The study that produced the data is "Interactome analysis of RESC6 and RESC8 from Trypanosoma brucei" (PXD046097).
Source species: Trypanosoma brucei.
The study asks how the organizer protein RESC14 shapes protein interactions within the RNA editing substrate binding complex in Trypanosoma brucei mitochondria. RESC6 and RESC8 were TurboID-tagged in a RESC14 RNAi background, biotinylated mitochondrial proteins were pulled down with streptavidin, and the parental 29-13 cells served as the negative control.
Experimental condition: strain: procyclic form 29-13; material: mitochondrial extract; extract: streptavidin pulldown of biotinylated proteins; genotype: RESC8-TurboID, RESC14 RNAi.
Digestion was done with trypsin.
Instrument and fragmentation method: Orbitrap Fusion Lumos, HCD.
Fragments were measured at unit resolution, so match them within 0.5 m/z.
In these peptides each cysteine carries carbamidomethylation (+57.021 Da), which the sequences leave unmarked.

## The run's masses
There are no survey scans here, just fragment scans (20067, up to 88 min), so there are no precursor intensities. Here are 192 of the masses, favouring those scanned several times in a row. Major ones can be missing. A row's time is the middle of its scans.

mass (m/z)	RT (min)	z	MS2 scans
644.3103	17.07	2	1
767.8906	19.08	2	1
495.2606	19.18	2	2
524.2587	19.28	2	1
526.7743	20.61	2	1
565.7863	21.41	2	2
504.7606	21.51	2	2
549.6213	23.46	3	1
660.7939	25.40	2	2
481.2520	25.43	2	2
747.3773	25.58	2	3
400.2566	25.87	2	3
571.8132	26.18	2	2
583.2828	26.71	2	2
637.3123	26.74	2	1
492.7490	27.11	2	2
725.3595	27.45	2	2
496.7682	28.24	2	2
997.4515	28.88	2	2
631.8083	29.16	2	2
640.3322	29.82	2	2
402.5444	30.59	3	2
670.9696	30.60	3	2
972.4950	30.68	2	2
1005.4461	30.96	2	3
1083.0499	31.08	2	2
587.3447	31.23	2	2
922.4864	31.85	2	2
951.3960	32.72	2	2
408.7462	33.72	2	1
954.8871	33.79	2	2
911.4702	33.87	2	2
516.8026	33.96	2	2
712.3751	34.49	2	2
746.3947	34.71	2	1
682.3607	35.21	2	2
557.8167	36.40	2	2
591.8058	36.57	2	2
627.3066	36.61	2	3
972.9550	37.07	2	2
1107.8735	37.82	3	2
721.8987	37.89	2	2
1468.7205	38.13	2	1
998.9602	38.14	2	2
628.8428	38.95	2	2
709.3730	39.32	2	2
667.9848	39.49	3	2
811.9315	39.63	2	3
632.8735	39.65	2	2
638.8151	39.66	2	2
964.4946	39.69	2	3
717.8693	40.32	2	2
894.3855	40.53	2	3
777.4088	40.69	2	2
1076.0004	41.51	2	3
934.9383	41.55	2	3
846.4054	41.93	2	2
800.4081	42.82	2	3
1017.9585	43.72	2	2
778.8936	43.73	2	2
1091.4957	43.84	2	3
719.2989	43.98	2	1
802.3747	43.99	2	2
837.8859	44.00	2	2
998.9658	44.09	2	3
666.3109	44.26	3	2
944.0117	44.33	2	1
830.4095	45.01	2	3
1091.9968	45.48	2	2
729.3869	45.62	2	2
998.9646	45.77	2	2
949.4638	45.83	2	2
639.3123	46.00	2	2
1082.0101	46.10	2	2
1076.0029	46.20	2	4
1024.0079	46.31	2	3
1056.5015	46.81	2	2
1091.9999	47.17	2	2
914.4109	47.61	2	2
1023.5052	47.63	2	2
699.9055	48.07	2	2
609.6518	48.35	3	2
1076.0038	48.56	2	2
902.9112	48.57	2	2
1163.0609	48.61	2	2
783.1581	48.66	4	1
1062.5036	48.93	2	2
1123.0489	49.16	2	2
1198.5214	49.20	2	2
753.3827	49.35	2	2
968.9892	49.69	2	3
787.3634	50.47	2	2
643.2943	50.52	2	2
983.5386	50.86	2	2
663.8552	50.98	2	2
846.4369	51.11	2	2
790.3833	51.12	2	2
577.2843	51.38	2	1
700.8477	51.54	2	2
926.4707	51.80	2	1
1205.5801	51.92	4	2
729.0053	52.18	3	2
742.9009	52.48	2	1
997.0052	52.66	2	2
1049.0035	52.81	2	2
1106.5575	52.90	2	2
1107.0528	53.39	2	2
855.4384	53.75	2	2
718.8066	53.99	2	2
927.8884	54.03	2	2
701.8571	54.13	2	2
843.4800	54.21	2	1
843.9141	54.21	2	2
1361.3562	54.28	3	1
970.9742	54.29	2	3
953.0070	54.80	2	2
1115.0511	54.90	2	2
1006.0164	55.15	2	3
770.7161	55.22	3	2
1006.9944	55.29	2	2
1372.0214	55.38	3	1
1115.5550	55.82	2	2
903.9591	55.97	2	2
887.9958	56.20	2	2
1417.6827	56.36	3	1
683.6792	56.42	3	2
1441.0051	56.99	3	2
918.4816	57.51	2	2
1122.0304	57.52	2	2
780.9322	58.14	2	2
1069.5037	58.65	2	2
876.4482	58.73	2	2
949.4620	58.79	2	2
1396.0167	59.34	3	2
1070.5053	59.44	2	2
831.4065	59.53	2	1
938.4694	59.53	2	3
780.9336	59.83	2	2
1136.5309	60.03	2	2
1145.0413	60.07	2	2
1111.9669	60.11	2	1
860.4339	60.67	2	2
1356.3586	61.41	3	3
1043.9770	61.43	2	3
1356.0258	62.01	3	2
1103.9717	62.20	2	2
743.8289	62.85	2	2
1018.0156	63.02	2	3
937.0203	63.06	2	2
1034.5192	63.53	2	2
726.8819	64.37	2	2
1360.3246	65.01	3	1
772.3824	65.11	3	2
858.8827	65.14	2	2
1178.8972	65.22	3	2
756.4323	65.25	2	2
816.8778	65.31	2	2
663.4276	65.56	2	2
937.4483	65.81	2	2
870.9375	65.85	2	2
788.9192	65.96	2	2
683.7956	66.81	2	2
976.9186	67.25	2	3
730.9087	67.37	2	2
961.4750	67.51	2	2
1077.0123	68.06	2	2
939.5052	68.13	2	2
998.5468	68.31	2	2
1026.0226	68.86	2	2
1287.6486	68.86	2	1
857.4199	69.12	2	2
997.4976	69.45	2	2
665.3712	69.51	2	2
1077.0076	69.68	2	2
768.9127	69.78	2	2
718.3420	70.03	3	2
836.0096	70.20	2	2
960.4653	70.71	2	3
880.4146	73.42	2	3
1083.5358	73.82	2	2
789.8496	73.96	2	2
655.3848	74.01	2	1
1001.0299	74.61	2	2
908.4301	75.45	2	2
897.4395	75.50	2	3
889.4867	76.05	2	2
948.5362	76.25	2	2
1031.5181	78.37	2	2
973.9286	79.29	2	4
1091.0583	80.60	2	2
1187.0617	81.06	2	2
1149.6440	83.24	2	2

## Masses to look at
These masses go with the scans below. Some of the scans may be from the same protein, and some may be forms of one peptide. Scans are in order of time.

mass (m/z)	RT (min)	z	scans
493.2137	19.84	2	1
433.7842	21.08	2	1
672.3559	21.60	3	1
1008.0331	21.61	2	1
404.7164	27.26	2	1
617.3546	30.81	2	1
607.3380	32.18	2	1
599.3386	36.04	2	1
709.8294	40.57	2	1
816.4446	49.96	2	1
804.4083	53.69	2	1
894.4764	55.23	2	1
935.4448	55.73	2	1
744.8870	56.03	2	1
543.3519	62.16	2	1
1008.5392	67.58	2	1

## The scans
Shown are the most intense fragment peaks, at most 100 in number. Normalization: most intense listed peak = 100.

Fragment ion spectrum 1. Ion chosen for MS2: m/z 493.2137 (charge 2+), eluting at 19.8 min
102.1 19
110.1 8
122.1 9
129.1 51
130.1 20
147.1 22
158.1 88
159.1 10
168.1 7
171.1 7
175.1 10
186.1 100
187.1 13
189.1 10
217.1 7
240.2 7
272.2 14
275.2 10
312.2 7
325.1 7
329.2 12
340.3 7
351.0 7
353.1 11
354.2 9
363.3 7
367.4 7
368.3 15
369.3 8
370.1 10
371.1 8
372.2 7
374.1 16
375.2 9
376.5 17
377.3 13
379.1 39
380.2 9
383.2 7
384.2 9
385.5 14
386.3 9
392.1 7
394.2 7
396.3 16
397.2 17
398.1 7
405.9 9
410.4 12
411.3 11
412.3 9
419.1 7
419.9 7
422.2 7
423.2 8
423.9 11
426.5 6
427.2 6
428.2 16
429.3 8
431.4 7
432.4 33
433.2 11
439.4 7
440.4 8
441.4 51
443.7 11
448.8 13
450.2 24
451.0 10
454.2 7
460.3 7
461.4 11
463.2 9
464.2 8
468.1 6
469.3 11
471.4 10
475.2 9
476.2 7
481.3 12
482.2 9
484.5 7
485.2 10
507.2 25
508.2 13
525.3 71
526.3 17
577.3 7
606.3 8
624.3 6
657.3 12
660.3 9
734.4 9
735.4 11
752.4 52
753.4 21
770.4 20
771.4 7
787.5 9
Labelled peaks: nothing assigned
Top candidate: unidentified

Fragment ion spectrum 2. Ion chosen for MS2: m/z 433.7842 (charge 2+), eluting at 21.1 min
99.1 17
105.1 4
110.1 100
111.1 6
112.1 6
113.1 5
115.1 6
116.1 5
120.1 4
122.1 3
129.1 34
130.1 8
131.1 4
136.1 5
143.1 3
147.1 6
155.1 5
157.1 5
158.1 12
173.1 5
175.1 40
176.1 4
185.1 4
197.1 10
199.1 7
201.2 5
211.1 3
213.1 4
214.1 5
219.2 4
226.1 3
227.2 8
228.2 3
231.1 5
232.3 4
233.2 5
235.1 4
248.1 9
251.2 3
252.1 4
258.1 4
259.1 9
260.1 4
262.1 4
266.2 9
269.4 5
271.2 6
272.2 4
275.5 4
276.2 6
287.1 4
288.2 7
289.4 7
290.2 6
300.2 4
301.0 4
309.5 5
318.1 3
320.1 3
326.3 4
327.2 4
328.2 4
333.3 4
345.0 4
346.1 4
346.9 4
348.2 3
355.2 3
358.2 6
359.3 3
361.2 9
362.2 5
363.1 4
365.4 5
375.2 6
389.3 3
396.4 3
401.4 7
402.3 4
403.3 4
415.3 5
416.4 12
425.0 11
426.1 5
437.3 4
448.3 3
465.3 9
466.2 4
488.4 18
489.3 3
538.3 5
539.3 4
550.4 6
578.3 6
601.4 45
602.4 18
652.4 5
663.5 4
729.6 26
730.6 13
Labelled peaks:
| m/z | ion |
|---|---|
| 158.1 | y1-NH3+ |
| 175.1 | y1+ |
| 248.1 | b2-H2O+ |
| 259.1 | y2-NH3+ |
| 266.2 | b2+ |
| 276.2 | y2+ |
| 358.2 | y3-NH3+ |
| 361.2 | b3-H2O+ |
| 375.2 | y3+ |
| 425.0 | prec-H2O++ |
| 488.4 | y4+ |
| 489.3 | y4+ 13C |
| 601.4 | y5+ |
| 602.4 | y5+ 13C |
| 729.6 | y6+ |
| 730.6 | y6+ 13C |
Top candidate: HKIIVTR (95%)
Source protein: Plasma membrane ATPase (Tb10.389.1180, Q388Z3)

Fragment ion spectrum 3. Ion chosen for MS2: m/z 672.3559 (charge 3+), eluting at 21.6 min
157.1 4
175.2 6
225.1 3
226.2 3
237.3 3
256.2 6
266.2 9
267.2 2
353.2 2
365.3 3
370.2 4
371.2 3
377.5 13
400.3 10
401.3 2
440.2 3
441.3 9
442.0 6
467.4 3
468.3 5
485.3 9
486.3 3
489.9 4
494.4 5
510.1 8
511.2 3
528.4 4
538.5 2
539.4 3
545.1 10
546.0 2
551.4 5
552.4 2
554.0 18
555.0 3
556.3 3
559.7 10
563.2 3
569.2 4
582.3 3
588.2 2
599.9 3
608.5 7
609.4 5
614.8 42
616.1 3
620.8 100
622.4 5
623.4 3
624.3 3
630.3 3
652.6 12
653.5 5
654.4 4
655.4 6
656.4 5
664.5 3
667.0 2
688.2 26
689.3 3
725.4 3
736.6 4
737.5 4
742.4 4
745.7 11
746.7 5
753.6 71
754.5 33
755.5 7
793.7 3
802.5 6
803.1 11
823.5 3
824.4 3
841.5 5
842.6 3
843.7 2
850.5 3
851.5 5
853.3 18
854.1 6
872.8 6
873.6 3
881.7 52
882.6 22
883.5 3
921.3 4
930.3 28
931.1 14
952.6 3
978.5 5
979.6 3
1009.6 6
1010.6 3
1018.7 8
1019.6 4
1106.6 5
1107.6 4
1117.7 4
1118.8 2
Labelled peaks:
| m/z | ion |
|---|---|
| 175.2 | y1+ |
| 377.5 | y6++ |
| 400.3 | y3+ |
| 401.3 | y3+ 13C |
| 528.4 | y4+ |
| 559.7 | y9++ |
| 620.8 | y17+++ |
| 652.6 | y11++ |
| 688.2 | y12++ |
| 745.7 | y13++ |
| 753.6 | y6+ |
| 754.5 | y6+ 13C |
| 853.3 | y15++ |
| 881.7 | y7+ or y16++ |
| 930.3 | y17++ |
| 1018.7 | y8+ |
| 1019.6 | y8+ 13C |
| 1117.7 | y9+ |
| 1118.8 | y9+ 13C |
Top candidate: GVPGTNDAGEVHKPQKPQR (99%)
Source protein: Plasma membrane ATPase (Tb10.389.1180, Q388Z3)

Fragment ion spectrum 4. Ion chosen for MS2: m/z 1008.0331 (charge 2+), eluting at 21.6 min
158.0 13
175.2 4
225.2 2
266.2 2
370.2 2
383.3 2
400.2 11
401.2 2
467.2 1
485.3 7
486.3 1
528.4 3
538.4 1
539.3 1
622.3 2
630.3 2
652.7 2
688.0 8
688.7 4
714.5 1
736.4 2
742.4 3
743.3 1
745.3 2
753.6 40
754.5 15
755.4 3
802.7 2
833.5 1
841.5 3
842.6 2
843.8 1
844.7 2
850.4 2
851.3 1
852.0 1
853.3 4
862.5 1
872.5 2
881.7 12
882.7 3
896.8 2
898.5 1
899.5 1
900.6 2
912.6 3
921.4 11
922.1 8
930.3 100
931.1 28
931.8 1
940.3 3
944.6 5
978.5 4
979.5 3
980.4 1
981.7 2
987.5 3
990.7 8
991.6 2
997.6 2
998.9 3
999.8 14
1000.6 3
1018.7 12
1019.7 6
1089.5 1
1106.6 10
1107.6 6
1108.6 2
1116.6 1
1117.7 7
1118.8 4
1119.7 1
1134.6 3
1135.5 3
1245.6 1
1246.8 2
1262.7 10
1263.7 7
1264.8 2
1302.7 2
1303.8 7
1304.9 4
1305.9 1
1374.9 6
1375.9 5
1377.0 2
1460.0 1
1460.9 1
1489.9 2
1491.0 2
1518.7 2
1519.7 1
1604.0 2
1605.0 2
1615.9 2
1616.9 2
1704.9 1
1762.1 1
The same neutral mass as scan 3, at another charge and at about the same time. Shared peaks include that scan's y4+, y6+, y8+, y9+, y11++, y12++, y15++ and y17++.
Labelled peaks:
| m/z | ion |
|---|---|
| 175.2 | y1+ |
| 400.2 | y3+ |
| 401.2 | y3+ 13C |
| 528.4 | y4+ |
| 652.7 | y11++ |
| 688.0 | y12++ |
| 753.6 | y6+ |
| 754.5 | y6+ 13C |
| 802.7 | y14++ |
| 853.3 | y15++ |
| 881.7 | y7+ or y16++ |
| 898.5 | b10+ |
| 921.4 | b18++ or y17-H2O++ |
| 930.3 | y17++ |
| 997.6 | b11+ |
| 1018.7 | y8+ |
| 1019.7 | y8+ 13C |
| 1106.6 | a12+ |
| 1117.7 | y9+ |
| 1118.8 | y9+ 13C |
| 1134.6 | b12+ |
| 1135.5 | b12+ 13C |
| 1246.8 | y10+ |
| 1262.7 | b13+ |
| 1263.7 | b13+ 13C |
| 1303.8 | y11+ |
| 1304.9 | y11+ 13C |
| 1374.9 | y12+ |
| 1375.9 | y12+ 13C |
| 1615.9 | b16+ |
| 1616.9 | b16+ 13C |
Top candidate: GVPGTNDAGEVHKPQKPQR (99%)
Source protein: Plasma membrane ATPase (Tb10.389.1180, Q388Z3)

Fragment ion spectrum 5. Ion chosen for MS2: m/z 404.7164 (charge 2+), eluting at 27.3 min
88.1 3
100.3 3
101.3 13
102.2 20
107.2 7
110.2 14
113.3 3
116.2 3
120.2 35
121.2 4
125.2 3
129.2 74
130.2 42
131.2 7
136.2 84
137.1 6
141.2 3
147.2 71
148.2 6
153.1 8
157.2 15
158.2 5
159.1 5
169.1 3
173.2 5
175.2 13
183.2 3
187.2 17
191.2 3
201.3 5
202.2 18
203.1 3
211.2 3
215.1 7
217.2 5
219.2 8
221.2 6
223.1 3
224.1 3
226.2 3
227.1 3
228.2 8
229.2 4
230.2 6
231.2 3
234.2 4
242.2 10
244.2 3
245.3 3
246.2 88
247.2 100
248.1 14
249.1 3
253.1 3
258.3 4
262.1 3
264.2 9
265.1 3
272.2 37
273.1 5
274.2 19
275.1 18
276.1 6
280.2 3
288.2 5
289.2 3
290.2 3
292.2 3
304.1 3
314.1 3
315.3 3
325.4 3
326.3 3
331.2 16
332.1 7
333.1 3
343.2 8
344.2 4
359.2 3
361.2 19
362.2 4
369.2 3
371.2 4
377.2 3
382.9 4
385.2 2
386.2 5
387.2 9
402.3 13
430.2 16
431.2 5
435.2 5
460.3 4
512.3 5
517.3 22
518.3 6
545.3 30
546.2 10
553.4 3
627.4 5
Labelled peaks:
| m/z | ion |
|---|---|
| 101.3 | a1+ |
| 129.2 | y1-H2O+ |
| 136.2 | imm(Y) |
| 147.2 | y1+ |
| 228.2 | y2-H2O+ |
| 246.2 | y2+ |
| 264.2 | a2+ |
| 274.2 | b2-H2O+ |
| 292.2 | b2+ |
| 331.2 | b3-H2O+ |
| 361.2 | y3+ |
| 362.2 | y3+ 13C |
| 430.2 | b4-H2O+ |
| 460.3 | y4+ |
| 517.3 | y5+ |
| 518.3 | y5+ 13C |
| 545.3 | b5-H2O+ |
Top candidate: QYGVDVK (90%)
Source protein: Plasma membrane ATPase (Tb10.389.1180, Q388Z3)

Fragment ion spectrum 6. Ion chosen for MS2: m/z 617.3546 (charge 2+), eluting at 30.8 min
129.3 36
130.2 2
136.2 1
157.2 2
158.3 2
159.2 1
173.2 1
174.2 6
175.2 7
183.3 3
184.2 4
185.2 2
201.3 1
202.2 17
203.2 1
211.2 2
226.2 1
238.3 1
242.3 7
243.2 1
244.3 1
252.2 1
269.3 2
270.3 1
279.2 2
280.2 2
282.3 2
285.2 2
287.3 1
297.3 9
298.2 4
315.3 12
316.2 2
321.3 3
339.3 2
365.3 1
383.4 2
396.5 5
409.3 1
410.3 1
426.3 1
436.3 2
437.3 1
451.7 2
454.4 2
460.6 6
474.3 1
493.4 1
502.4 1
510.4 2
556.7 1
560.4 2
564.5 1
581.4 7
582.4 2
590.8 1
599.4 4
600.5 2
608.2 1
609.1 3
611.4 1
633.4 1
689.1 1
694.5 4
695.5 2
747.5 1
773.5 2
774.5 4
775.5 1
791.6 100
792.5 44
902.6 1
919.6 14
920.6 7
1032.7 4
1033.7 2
Labelled peaks:
| m/z | ion |
|---|---|
| 157.2 | y1-H2O+ |
| 174.2 | a2+ |
| 175.2 | y1+ |
| 184.2 | b2-H2O+ |
| 202.2 | b2+ |
| 297.3 | b3-H2O+ |
| 315.3 | b3+ |
| 321.3 | y2-NH3+ |
| 396.5 | y7++ |
| 460.6 | y8++ |
| 510.4 | y4+ |
| 581.4 | y5+ |
| 582.4 | y5+ 13C |
| 694.5 | y6+ |
| 695.5 | y6+ 13C |
| 773.5 | y7-H2O+ |
| 774.5 | y7-NH3+ |
| 775.5 | y7-NH3+ 13C |
| 791.6 | y7+ |
| 792.5 | y7+ 13C |
| 919.6 | y8+ |
| 920.6 | y8+ 13C |
| 1032.7 | y9+ |
| 1033.7 | y9+ 13C |
Top candidate: NSLKPIATAYR (99%)
Source protein: Plasma membrane ATPase (Tb10.389.1180, Q388Z3)

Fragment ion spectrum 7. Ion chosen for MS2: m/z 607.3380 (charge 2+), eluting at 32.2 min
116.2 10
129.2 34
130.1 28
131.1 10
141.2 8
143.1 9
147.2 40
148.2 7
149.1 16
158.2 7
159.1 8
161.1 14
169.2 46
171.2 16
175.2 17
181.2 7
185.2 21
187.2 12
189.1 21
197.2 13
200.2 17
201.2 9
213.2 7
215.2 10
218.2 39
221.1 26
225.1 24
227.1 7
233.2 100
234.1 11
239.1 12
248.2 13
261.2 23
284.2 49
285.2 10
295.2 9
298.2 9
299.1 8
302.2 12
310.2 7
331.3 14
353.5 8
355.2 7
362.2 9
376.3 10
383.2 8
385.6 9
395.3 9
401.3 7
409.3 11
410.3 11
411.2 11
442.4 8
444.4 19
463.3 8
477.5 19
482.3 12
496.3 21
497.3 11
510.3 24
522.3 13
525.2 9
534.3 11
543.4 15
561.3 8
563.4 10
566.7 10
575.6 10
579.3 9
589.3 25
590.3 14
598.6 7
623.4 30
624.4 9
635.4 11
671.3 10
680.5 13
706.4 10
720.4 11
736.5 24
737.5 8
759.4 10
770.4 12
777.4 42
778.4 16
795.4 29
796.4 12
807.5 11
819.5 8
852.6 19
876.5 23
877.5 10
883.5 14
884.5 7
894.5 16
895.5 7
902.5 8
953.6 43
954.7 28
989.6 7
Labelled peaks:
| m/z | ion |
|---|---|
| 129.2 | y1-H2O+ |
| 147.2 | y1+ |
| 200.2 | y2-H2O+ |
| 218.2 | y2+ |
| 233.2 | a2+ |
| 261.2 | b2+ |
| 331.3 | y3+ |
| 362.2 | b3+ |
| 401.3 | b4-H2O+ |
| 442.4 | b8++ |
| 444.4 | y4+ |
| 477.5 | y9++ |
| 534.3 | b5+ |
| 543.4 | y5+ |
| 671.3 | b6+ |
| 680.5 | y6+ |
| 770.4 | b7+ |
| 795.4 | y7+ |
| 796.4 | y7+ 13C |
| 852.6 | y8+ |
| 883.5 | b8+ |
| 884.5 | b8+ 13C |
| 953.6 | y9+ |
| 954.7 | y9+ 13C |
Top candidate: M[Oxidation]ITGDHVLIAK (99%)
Source protein: Plasma membrane ATPase (Tb10.389.1180, Q388Z3)

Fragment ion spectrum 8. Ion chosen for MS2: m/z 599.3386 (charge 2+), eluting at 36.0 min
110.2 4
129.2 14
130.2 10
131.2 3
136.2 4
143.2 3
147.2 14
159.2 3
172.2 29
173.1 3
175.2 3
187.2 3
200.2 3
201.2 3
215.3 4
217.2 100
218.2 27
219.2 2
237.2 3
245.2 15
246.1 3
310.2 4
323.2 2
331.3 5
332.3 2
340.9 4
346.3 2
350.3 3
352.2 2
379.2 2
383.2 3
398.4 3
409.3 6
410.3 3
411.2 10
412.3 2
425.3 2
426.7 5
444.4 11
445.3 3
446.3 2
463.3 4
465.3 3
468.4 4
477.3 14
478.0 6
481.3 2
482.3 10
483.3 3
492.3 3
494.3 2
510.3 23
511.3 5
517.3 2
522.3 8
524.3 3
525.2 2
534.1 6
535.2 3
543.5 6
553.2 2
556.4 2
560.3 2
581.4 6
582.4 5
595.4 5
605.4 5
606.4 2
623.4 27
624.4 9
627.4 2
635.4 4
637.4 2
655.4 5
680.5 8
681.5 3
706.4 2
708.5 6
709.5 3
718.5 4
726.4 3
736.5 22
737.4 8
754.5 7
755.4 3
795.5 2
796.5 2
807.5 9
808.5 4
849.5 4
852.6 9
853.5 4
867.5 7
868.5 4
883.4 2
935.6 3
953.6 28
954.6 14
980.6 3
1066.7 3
Relative to scan 7, the neutral mass is about 16.00 Da lighter. The peaks in common include that scan's y3+, y4+, y5+, y6+, y7+, y8+, y9+ and y9++. Shifted by that mass: scan 7's b2+ to 245.2, b3+ to 346.3, b6+ to 655.4, b7+ to 754.5, b8+ to 867.5.
Labelled peaks:
| m/z | ion |
|---|---|
| 129.2 | y1-H2O+ |
| 147.2 | y1+ |
| 200.2 | y2-H2O+ |
| 217.2 | a2+ |
| 218.2 | y2+ |
| 245.2 | b2+ |
| 331.3 | y3+ |
| 346.3 | b3+ |
| 444.4 | y4+ |
| 445.3 | y4+ 13C |
| 477.3 | y9++ |
| 543.5 | y5+ |
| 637.4 | b6-H2O+ |
| 655.4 | b6+ |
| 680.5 | y6+ |
| 681.5 | y6+ 13C |
| 736.5 | b7-H2O+ |
| 737.4 | b7-H2O+ 13C |
| 754.5 | b7+ |
| 755.4 | b7+ 13C |
| 795.5 | y7+ |
| 849.5 | b8-H2O+ |
| 852.6 | y8+ |
| 853.5 | y8+ 13C |
| 867.5 | b8+ |
| 868.5 | b8+ 13C |
| 935.6 | y9-H2O+ |
| 953.6 | y9+ |
| 954.6 | y9+ 13C |
| 980.6 | b9+ |
| 1066.7 | y10+ |
Top candidate: MITGDHVLIAK (99%)
Source protein: Plasma membrane ATPase (Tb10.389.1180, Q388Z3)

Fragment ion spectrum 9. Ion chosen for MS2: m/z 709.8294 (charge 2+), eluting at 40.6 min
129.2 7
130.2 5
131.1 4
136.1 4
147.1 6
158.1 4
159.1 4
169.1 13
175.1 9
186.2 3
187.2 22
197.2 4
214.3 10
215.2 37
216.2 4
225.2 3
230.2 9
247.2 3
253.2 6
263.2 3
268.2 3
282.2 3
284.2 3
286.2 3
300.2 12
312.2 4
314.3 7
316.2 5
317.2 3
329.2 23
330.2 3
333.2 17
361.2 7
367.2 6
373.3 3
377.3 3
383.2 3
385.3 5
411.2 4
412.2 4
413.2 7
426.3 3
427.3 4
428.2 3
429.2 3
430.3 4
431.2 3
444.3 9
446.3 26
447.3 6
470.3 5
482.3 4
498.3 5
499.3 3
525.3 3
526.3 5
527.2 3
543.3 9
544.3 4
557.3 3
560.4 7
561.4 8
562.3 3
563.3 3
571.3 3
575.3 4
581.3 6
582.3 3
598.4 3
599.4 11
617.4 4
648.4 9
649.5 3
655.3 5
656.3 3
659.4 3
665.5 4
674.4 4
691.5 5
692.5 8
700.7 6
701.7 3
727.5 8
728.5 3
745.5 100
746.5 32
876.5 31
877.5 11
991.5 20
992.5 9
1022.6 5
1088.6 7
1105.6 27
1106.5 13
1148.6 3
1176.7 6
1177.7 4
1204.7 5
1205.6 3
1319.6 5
Labelled peaks:
| m/z | ion |
|---|---|
| 129.2 | y1-H2O+ |
| 147.1 | y1+ |
| 187.2 | a2+ |
| 197.2 | b2-H2O+ |
| 215.2 | b2+ |
| 286.2 | a3+ |
| 314.3 | b3+ |
| 333.2 | y3+ |
| 411.2 | b4-NH3+ |
| 446.3 | y4+ |
| 447.3 | y4+ 13C |
| 525.3 | b5-H2O+ |
| 526.3 | b5-NH3+ |
| 543.3 | b5+ |
| 561.4 | y5+ |
| 562.3 | y5+ 13C |
| 648.4 | y6+ |
| 649.5 | y6+ 13C |
| 674.4 | b6+ |
| 727.5 | y7-H2O+ |
| 745.5 | y7+ |
| 746.5 | y7+ 13C |
| 876.5 | y8+ |
| 877.5 | y8+ 13C |
| 991.5 | y9+ |
| 992.5 | y9+ 13C |
| 1088.6 | y10-NH3+ |
| 1105.6 | y10+ |
| 1106.5 | y10+ 13C |
| 1204.7 | y11+ |
| 1205.6 | y11+ 13C |
| 1319.6 | y12+ |
Top candidate: VDVNDMPSDLGEK (99%)
Source protein: Plasma membrane ATPase (Tb10.389.1180, Q388Z3)

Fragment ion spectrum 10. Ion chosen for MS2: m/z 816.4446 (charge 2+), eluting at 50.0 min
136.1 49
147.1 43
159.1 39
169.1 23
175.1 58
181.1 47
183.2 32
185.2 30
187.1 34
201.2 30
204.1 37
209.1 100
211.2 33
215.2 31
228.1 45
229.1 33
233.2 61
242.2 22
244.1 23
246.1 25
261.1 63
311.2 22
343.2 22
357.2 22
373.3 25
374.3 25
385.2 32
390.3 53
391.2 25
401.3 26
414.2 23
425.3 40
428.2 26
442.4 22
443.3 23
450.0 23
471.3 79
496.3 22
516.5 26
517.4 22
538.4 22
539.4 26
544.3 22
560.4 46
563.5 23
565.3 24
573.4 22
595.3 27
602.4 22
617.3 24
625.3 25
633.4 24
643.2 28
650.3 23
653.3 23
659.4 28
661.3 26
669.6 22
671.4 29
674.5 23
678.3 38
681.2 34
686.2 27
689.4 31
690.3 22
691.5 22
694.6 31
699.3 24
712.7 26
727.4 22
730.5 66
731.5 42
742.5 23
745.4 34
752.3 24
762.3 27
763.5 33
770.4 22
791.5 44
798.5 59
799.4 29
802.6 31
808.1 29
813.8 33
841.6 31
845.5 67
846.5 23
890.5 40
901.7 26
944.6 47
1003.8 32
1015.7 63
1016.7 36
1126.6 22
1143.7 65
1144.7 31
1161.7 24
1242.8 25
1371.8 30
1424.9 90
Labelled peaks:
| m/z | ion |
|---|---|
| 175.1 | y1+ |
| 233.2 | a2+ |
| 261.1 | b2+ |
| 373.3 | y3+ |
| 390.3 | b3+ |
| 471.3 | b4-H2O+ |
| 602.4 | y6+ |
| 617.3 | b5+ |
| 671.4 | b6-NH3+ |
| 730.5 | y8+ |
| 845.5 | y9+ |
| 846.5 | y9+ 13C |
| 944.6 | y10+ |
| 1015.7 | y11+ |
| 1016.7 | y11+ 13C |
| 1126.6 | y12-NH3+ |
| 1143.7 | y12+ |
| 1144.7 | y12+ 13C |
| 1242.8 | y13+ |
| 1371.8 | y14+ |
Top candidate: FIEVQAVDGATGAVVR (99%)
Source protein: Uncharacterized protein (Tb06.4M18.640, Q584S4)

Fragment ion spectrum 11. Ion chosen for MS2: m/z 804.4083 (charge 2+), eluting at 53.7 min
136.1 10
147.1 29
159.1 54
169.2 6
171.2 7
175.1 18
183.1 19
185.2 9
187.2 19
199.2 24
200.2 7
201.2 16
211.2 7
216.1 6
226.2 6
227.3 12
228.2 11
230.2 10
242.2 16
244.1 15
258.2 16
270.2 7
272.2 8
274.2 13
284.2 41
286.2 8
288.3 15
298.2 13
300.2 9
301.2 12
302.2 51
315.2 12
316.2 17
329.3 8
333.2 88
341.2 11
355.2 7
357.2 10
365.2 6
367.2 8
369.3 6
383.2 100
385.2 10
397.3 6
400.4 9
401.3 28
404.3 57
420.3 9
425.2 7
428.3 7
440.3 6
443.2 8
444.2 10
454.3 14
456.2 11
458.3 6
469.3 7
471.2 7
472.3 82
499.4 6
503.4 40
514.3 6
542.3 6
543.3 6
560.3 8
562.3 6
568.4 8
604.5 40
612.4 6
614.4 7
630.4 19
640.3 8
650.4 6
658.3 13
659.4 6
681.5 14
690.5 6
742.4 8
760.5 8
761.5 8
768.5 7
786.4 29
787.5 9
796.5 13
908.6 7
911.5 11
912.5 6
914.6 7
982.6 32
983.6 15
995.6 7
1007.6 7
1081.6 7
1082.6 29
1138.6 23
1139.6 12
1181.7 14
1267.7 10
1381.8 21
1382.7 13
Labelled peaks:
| m/z | ion |
|---|---|
| 136.1 | imm(Y) |
| 175.1 | y1+ |
| 199.2 | a2+ |
| 227.3 | b2+ |
| 288.3 | y2-H2O+ |
| 341.2 | b3+ |
| 456.2 | y7++ |
| 469.3 | y3+ |
| 499.4 | a5+ |
| 568.4 | y4+ |
| 681.5 | y5+ |
| 796.5 | y6+ |
| 911.5 | y7+ |
| 912.5 | y7+ 13C |
| 982.6 | y8+ |
| 983.6 | y8+ 13C |
| 1081.6 | y9+ |
| 1138.6 | y10+ |
| 1267.7 | y11+ |
| 1381.8 | y12+ |
| 1382.7 | y12+ 13C |
Top candidate: IINEGVADDIVYMR (90%)
Source protein: Amino acid transporter, putative (Tb08.28A12.250, Q57WK7)

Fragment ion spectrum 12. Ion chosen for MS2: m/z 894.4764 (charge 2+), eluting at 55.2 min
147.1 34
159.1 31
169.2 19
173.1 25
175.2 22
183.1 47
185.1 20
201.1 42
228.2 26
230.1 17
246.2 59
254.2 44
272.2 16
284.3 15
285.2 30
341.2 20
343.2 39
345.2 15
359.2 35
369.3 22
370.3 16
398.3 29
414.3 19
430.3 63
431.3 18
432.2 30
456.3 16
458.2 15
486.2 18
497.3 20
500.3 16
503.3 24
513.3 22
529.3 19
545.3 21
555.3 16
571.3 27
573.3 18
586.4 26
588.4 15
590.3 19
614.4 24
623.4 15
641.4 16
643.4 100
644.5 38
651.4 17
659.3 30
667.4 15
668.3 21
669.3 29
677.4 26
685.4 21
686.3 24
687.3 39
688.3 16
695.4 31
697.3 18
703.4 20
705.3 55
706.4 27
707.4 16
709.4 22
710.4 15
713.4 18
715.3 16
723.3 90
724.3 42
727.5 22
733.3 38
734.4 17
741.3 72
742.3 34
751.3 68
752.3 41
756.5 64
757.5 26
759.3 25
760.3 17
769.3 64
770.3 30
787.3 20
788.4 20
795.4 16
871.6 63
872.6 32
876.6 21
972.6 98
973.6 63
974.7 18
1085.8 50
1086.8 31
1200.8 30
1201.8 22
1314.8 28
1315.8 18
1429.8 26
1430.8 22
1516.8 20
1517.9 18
Labelled peaks:
| m/z | ion |
|---|---|
| 147.1 | y1+ |
| 173.1 | a2+ |
| 183.1 | b2-H2O+ |
| 201.1 | b2+ |
| 228.2 | y2-H2O+ |
| 246.2 | y2+ |
| 254.2 | b3-H2O+ |
| 272.2 | b3+ |
| 341.2 | b4-H2O+ |
| 359.2 | b4+ or y3+ |
| 430.3 | y4+ |
| 431.3 | y4+ 13C |
| 456.3 | b5-H2O+ |
| 529.3 | y5+ |
| 571.3 | b6-NH3+ |
| 586.4 | y6+ |
| 588.4 | b6+ |
| 643.4 | y7+ |
| 644.5 | y7+ 13C |
| 686.3 | b7-NH3+ |
| 703.4 | b7+ |
| 756.5 | y8+ |
| 757.5 | y8+ 13C |
| 871.6 | y9+ |
| 872.6 | y9+ 13C |
| 972.6 | y10+ |
| 973.6 | y10+ 13C |
| 1085.8 | y11+ |
| 1086.8 | y11+ 13C |
| 1200.8 | y12+ |
| 1201.8 | y12+ 13C |
| 1314.8 | y13+ |
| 1315.8 | y13+ 13C |
| 1429.8 | y14+ |
| 1430.8 | y14+ 13C |
| 1516.8 | y15+ |
| 1517.9 | y15+ 13C |
Top candidate: LSASDNDLTDIGGVAIVK (99%)
Source protein: Leucine-rich repeat protein (LRRP) (Tb05.45E22.750, Q57Z09)

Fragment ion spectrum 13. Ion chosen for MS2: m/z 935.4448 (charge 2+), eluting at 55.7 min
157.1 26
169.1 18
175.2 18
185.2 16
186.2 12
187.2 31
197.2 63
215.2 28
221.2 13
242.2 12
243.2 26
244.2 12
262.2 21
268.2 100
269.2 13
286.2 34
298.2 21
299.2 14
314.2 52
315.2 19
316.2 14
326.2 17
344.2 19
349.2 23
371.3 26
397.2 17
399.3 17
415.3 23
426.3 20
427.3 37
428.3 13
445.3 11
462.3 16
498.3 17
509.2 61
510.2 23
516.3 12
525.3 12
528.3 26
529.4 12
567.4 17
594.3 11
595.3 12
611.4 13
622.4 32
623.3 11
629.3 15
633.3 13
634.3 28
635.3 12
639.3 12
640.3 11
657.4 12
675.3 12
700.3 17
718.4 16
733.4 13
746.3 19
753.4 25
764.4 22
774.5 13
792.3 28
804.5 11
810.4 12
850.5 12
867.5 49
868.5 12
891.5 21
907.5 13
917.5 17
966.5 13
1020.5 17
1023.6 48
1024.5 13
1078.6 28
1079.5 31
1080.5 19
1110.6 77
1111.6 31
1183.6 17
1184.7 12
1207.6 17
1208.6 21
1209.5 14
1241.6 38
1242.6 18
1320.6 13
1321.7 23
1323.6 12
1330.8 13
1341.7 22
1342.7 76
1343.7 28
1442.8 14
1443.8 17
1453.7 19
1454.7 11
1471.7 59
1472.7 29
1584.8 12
Labelled peaks:
| m/z | ion |
|---|---|
| 187.2 | a2+ |
| 197.2 | b2-H2O+ |
| 215.2 | b2+ |
| 262.2 | y2+ |
| 268.2 | b3-H2O+ |
| 286.2 | b3+ |
| 349.2 | y3+ |
| 371.3 | a4+ |
| 399.3 | b4+ |
| 509.2 | y4+ |
| 510.2 | y4+ 13C |
| 528.3 | b5+ |
| 529.4 | b5+ 13C |
| 611.4 | b6-H2O+ |
| 622.4 | y5+ |
| 623.3 | y5+ 13C |
| 629.3 | b6+ |
| 753.4 | y6+ |
| 850.5 | y7-NH3+ |
| 867.5 | y7+ |
| 868.5 | y7+ 13C |
| 966.5 | y8+ |
| 1023.6 | y9+ |
| 1024.5 | y9+ 13C |
| 1110.6 | y10+ |
| 1111.6 | y10+ 13C |
| 1241.6 | y11+ |
| 1242.6 | y11+ 13C |
| 1342.7 | y12+ |
| 1453.7 | y13-H2O+ |
| 1471.7 | y13+ |
| 1472.7 | y13+ 13C |
| 1584.8 | y14+ |
Top candidate: LTAIETMSGVNMLCSDK (99%)
Source protein: Plasma membrane ATPase (Tb10.389.1180, Q388Z3)

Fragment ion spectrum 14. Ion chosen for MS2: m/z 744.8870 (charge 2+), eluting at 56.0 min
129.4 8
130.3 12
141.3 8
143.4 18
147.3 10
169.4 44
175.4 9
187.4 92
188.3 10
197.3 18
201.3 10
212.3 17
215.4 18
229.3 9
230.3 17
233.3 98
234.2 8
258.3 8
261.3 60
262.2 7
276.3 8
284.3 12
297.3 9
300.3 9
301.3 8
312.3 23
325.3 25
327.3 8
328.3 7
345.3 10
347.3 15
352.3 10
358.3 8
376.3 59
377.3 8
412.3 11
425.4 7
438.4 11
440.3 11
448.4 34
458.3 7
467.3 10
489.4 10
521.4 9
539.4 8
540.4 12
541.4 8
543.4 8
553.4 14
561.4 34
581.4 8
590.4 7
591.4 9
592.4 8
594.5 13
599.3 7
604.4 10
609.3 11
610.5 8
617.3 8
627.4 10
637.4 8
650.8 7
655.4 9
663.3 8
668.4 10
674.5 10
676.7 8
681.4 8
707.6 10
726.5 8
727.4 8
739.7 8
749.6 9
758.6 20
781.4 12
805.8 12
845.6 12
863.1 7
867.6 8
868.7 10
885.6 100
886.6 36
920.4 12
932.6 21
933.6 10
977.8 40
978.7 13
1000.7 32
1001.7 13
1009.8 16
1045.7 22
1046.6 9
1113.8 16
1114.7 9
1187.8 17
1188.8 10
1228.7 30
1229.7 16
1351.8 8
Labelled peaks:
| m/z | ion |
|---|---|
| 129.4 | y1-H2O+ |
| 147.3 | y1+ |
| 233.3 | a2+ |
| 258.3 | y2-H2O+ |
| 261.3 | b2+ |
| 276.3 | y2+ |
| 347.3 | y3+ |
| 358.3 | b3-H2O+ |
| 376.3 | b3+ |
| 377.3 | b3+ 13C |
| 448.4 | y4+ |
| 489.4 | b4+ |
| 543.4 | y5-H2O+ |
| 561.4 | y5+ |
| 604.4 | b5+ |
| 674.5 | y6+ |
| 867.6 | y8-H2O+ |
| 885.6 | y8+ |
| 886.6 | y8+ 13C |
| 1000.7 | y9+ |
| 1001.7 | y9+ 13C |
| 1113.8 | y10+ |
| 1114.7 | y10+ 13C |
| 1228.7 | y11+ |
| 1229.7 | y11+ 13C |
Top candidate: M[Oxidation]LDLDPNILTAEK (99%)
Source protein: Plasma membrane ATPase (Tb10.389.1180, Q388Z3)

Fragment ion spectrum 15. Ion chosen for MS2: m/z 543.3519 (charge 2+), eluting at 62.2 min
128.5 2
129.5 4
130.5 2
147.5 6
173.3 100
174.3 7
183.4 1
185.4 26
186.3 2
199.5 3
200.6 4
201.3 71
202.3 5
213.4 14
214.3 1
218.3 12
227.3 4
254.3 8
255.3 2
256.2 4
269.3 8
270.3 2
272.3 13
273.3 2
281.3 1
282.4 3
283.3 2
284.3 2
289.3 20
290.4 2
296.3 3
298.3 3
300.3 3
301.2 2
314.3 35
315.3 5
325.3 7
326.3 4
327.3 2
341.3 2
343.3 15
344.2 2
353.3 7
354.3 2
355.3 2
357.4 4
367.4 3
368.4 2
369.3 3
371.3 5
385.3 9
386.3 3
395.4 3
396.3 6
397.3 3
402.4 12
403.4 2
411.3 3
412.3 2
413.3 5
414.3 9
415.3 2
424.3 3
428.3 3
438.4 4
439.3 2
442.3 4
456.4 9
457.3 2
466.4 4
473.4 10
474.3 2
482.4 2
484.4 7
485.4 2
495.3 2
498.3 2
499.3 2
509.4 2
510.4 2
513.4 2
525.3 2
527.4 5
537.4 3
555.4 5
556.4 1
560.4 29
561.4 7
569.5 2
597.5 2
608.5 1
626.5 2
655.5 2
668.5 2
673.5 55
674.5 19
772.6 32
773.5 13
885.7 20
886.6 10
Labelled peaks:
| m/z | ion |
|---|---|
| 173.3 | a2+ |
| 201.3 | b2+ |
| 218.3 | y2+ |
| 272.3 | y3-NH3+ |
| 289.3 | y3+ |
| 296.3 | b3-H2O+ |
| 314.3 | b3+ |
| 385.3 | y4-NH3+ or a4+ |
| 395.4 | b4-H2O+ |
| 402.4 | y4+ |
| 403.4 | y4+ 13C |
| 413.3 | b4+ |
| 456.4 | y5-NH3+ |
| 457.3 | y5-NH3+ 13C |
| 473.4 | y5+ |
| 474.3 | y5+ 13C |
| 560.4 | y6+ |
| 561.4 | y6+ 13C |
| 673.5 | y7+ |
| 674.5 | y7+ 13C |
| 772.6 | y8+ |
| 773.5 | y8+ 13C |
| 885.7 | y9+ |
| 886.6 | y9+ 13C |
Top candidate: SLLVLSALAAK (99%)
Source protein: Plasma membrane ATPase (Tb10.389.1180, Q388Z3)

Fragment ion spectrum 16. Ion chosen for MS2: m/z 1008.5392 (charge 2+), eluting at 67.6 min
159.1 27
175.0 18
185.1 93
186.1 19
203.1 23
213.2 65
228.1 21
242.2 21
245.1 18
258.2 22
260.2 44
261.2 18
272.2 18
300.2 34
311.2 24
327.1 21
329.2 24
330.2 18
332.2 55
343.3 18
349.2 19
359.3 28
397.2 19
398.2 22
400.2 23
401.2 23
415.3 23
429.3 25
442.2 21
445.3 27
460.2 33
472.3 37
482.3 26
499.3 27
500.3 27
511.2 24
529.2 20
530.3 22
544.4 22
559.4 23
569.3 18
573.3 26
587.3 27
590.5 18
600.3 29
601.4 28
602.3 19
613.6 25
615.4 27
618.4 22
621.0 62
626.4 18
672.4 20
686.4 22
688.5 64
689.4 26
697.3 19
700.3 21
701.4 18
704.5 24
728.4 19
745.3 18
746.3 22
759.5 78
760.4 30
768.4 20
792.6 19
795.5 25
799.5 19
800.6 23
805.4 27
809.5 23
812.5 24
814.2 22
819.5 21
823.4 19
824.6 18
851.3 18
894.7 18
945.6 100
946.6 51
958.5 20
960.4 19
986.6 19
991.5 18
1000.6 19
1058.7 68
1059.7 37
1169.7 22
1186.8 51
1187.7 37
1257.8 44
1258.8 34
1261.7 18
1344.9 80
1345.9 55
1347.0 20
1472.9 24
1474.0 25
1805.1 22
Labelled peaks:
| m/z | ion |
|---|---|
| 159.1 | imm(W) |
| 185.1 | a2+ |
| 213.2 | b2+ |
| 242.2 | y2-H2O+ |
| 260.2 | y2+ |
| 272.2 | a3+ |
| 300.2 | b3+ |
| 359.3 | y3+ |
| 397.2 | b4-H2O+ |
| 415.3 | b4+ |
| 472.3 | y4+ |
| 544.4 | b5+ |
| 672.4 | b6+ |
| 688.5 | y6+ |
| 689.4 | y6+ 13C |
| 759.5 | y7+ |
| 760.4 | y7+ 13C |
| 812.5 | b8-H2O+ |
| 945.6 | y8+ |
| 946.6 | y8+ 13C |
| 958.5 | b9+ |
| 1058.7 | y9+ |
| 1059.7 | y9+ 13C |
| 1169.7 | y10-NH3+ |
| 1186.8 | y10+ |
| 1187.7 | y10+ 13C |
| 1257.8 | y11+ |
| 1258.8 | y11+ 13C |
| 1344.9 | y12+ |
| 1345.9 | y12+ 13C |
| 1472.9 | y13+ |
| 1474.0 | y13+ 13C |
Top candidate: LVSDEQSAQLWASELVLK (99%)
Source protein: Uncharacterized protein (Tb11.01.2200, Q383N6)

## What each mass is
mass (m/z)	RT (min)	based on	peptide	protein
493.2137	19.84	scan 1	unknown	-
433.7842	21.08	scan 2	HKIIVTR	Plasma membrane ATPase (Q388Z3)
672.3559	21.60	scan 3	GVPGTNDAGEVHKPQKPQR	Plasma membrane ATPase (Q388Z3)
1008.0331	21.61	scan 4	GVPGTNDAGEVHKPQKPQR	Plasma membrane ATPase (Q388Z3)
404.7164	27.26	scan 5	QYGVDVK	Plasma membrane ATPase (Q388Z3)
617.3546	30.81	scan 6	NSLKPIATAYR	Plasma membrane ATPase (Q388Z3)
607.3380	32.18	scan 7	M[Oxidation]ITGDHVLIAK	Plasma membrane ATPase (Q388Z3)
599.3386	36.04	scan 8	MITGDHVLIAK	Plasma membrane ATPase (Q388Z3)
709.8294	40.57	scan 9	VDVNDMPSDLGEK	Plasma membrane ATPase (Q388Z3)
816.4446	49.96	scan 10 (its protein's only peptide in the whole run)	FIEVQAVDGATGAVVR	Tb06.4M18.640 (rests on one peptide)
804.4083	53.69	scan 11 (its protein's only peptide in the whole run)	IINEGVADDIVYMR	Tb08.28A12.250 (rests on one peptide)
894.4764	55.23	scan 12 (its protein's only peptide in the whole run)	LSASDNDLTDIGGVAIVK	Tb05.45E22.750 (rests on one peptide)
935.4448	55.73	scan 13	LTAIETMSGVNMLCSDK	Plasma membrane ATPase (Q388Z3)
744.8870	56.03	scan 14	M[Oxidation]LDLDPNILTAEK	Plasma membrane ATPase (Q388Z3)
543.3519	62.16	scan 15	SLLVLSALAAK	Plasma membrane ATPase (Q388Z3)
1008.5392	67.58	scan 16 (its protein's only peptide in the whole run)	LVSDEQSAQLWASELVLK	Uncharacterized protein (Q383N6) (rests on one peptide)

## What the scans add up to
- Scans 2, 3, 4, 5, 6, 7, 8, 9, 13, 14 and 15: 9 peptides of Plasma membrane ATPase (Tb10.389.1180, Q388Z3). These scans cover residues 8-26, 141-151, 322-345, 371-381, 509-526, 531-543 and 547-559 of its 912 residues.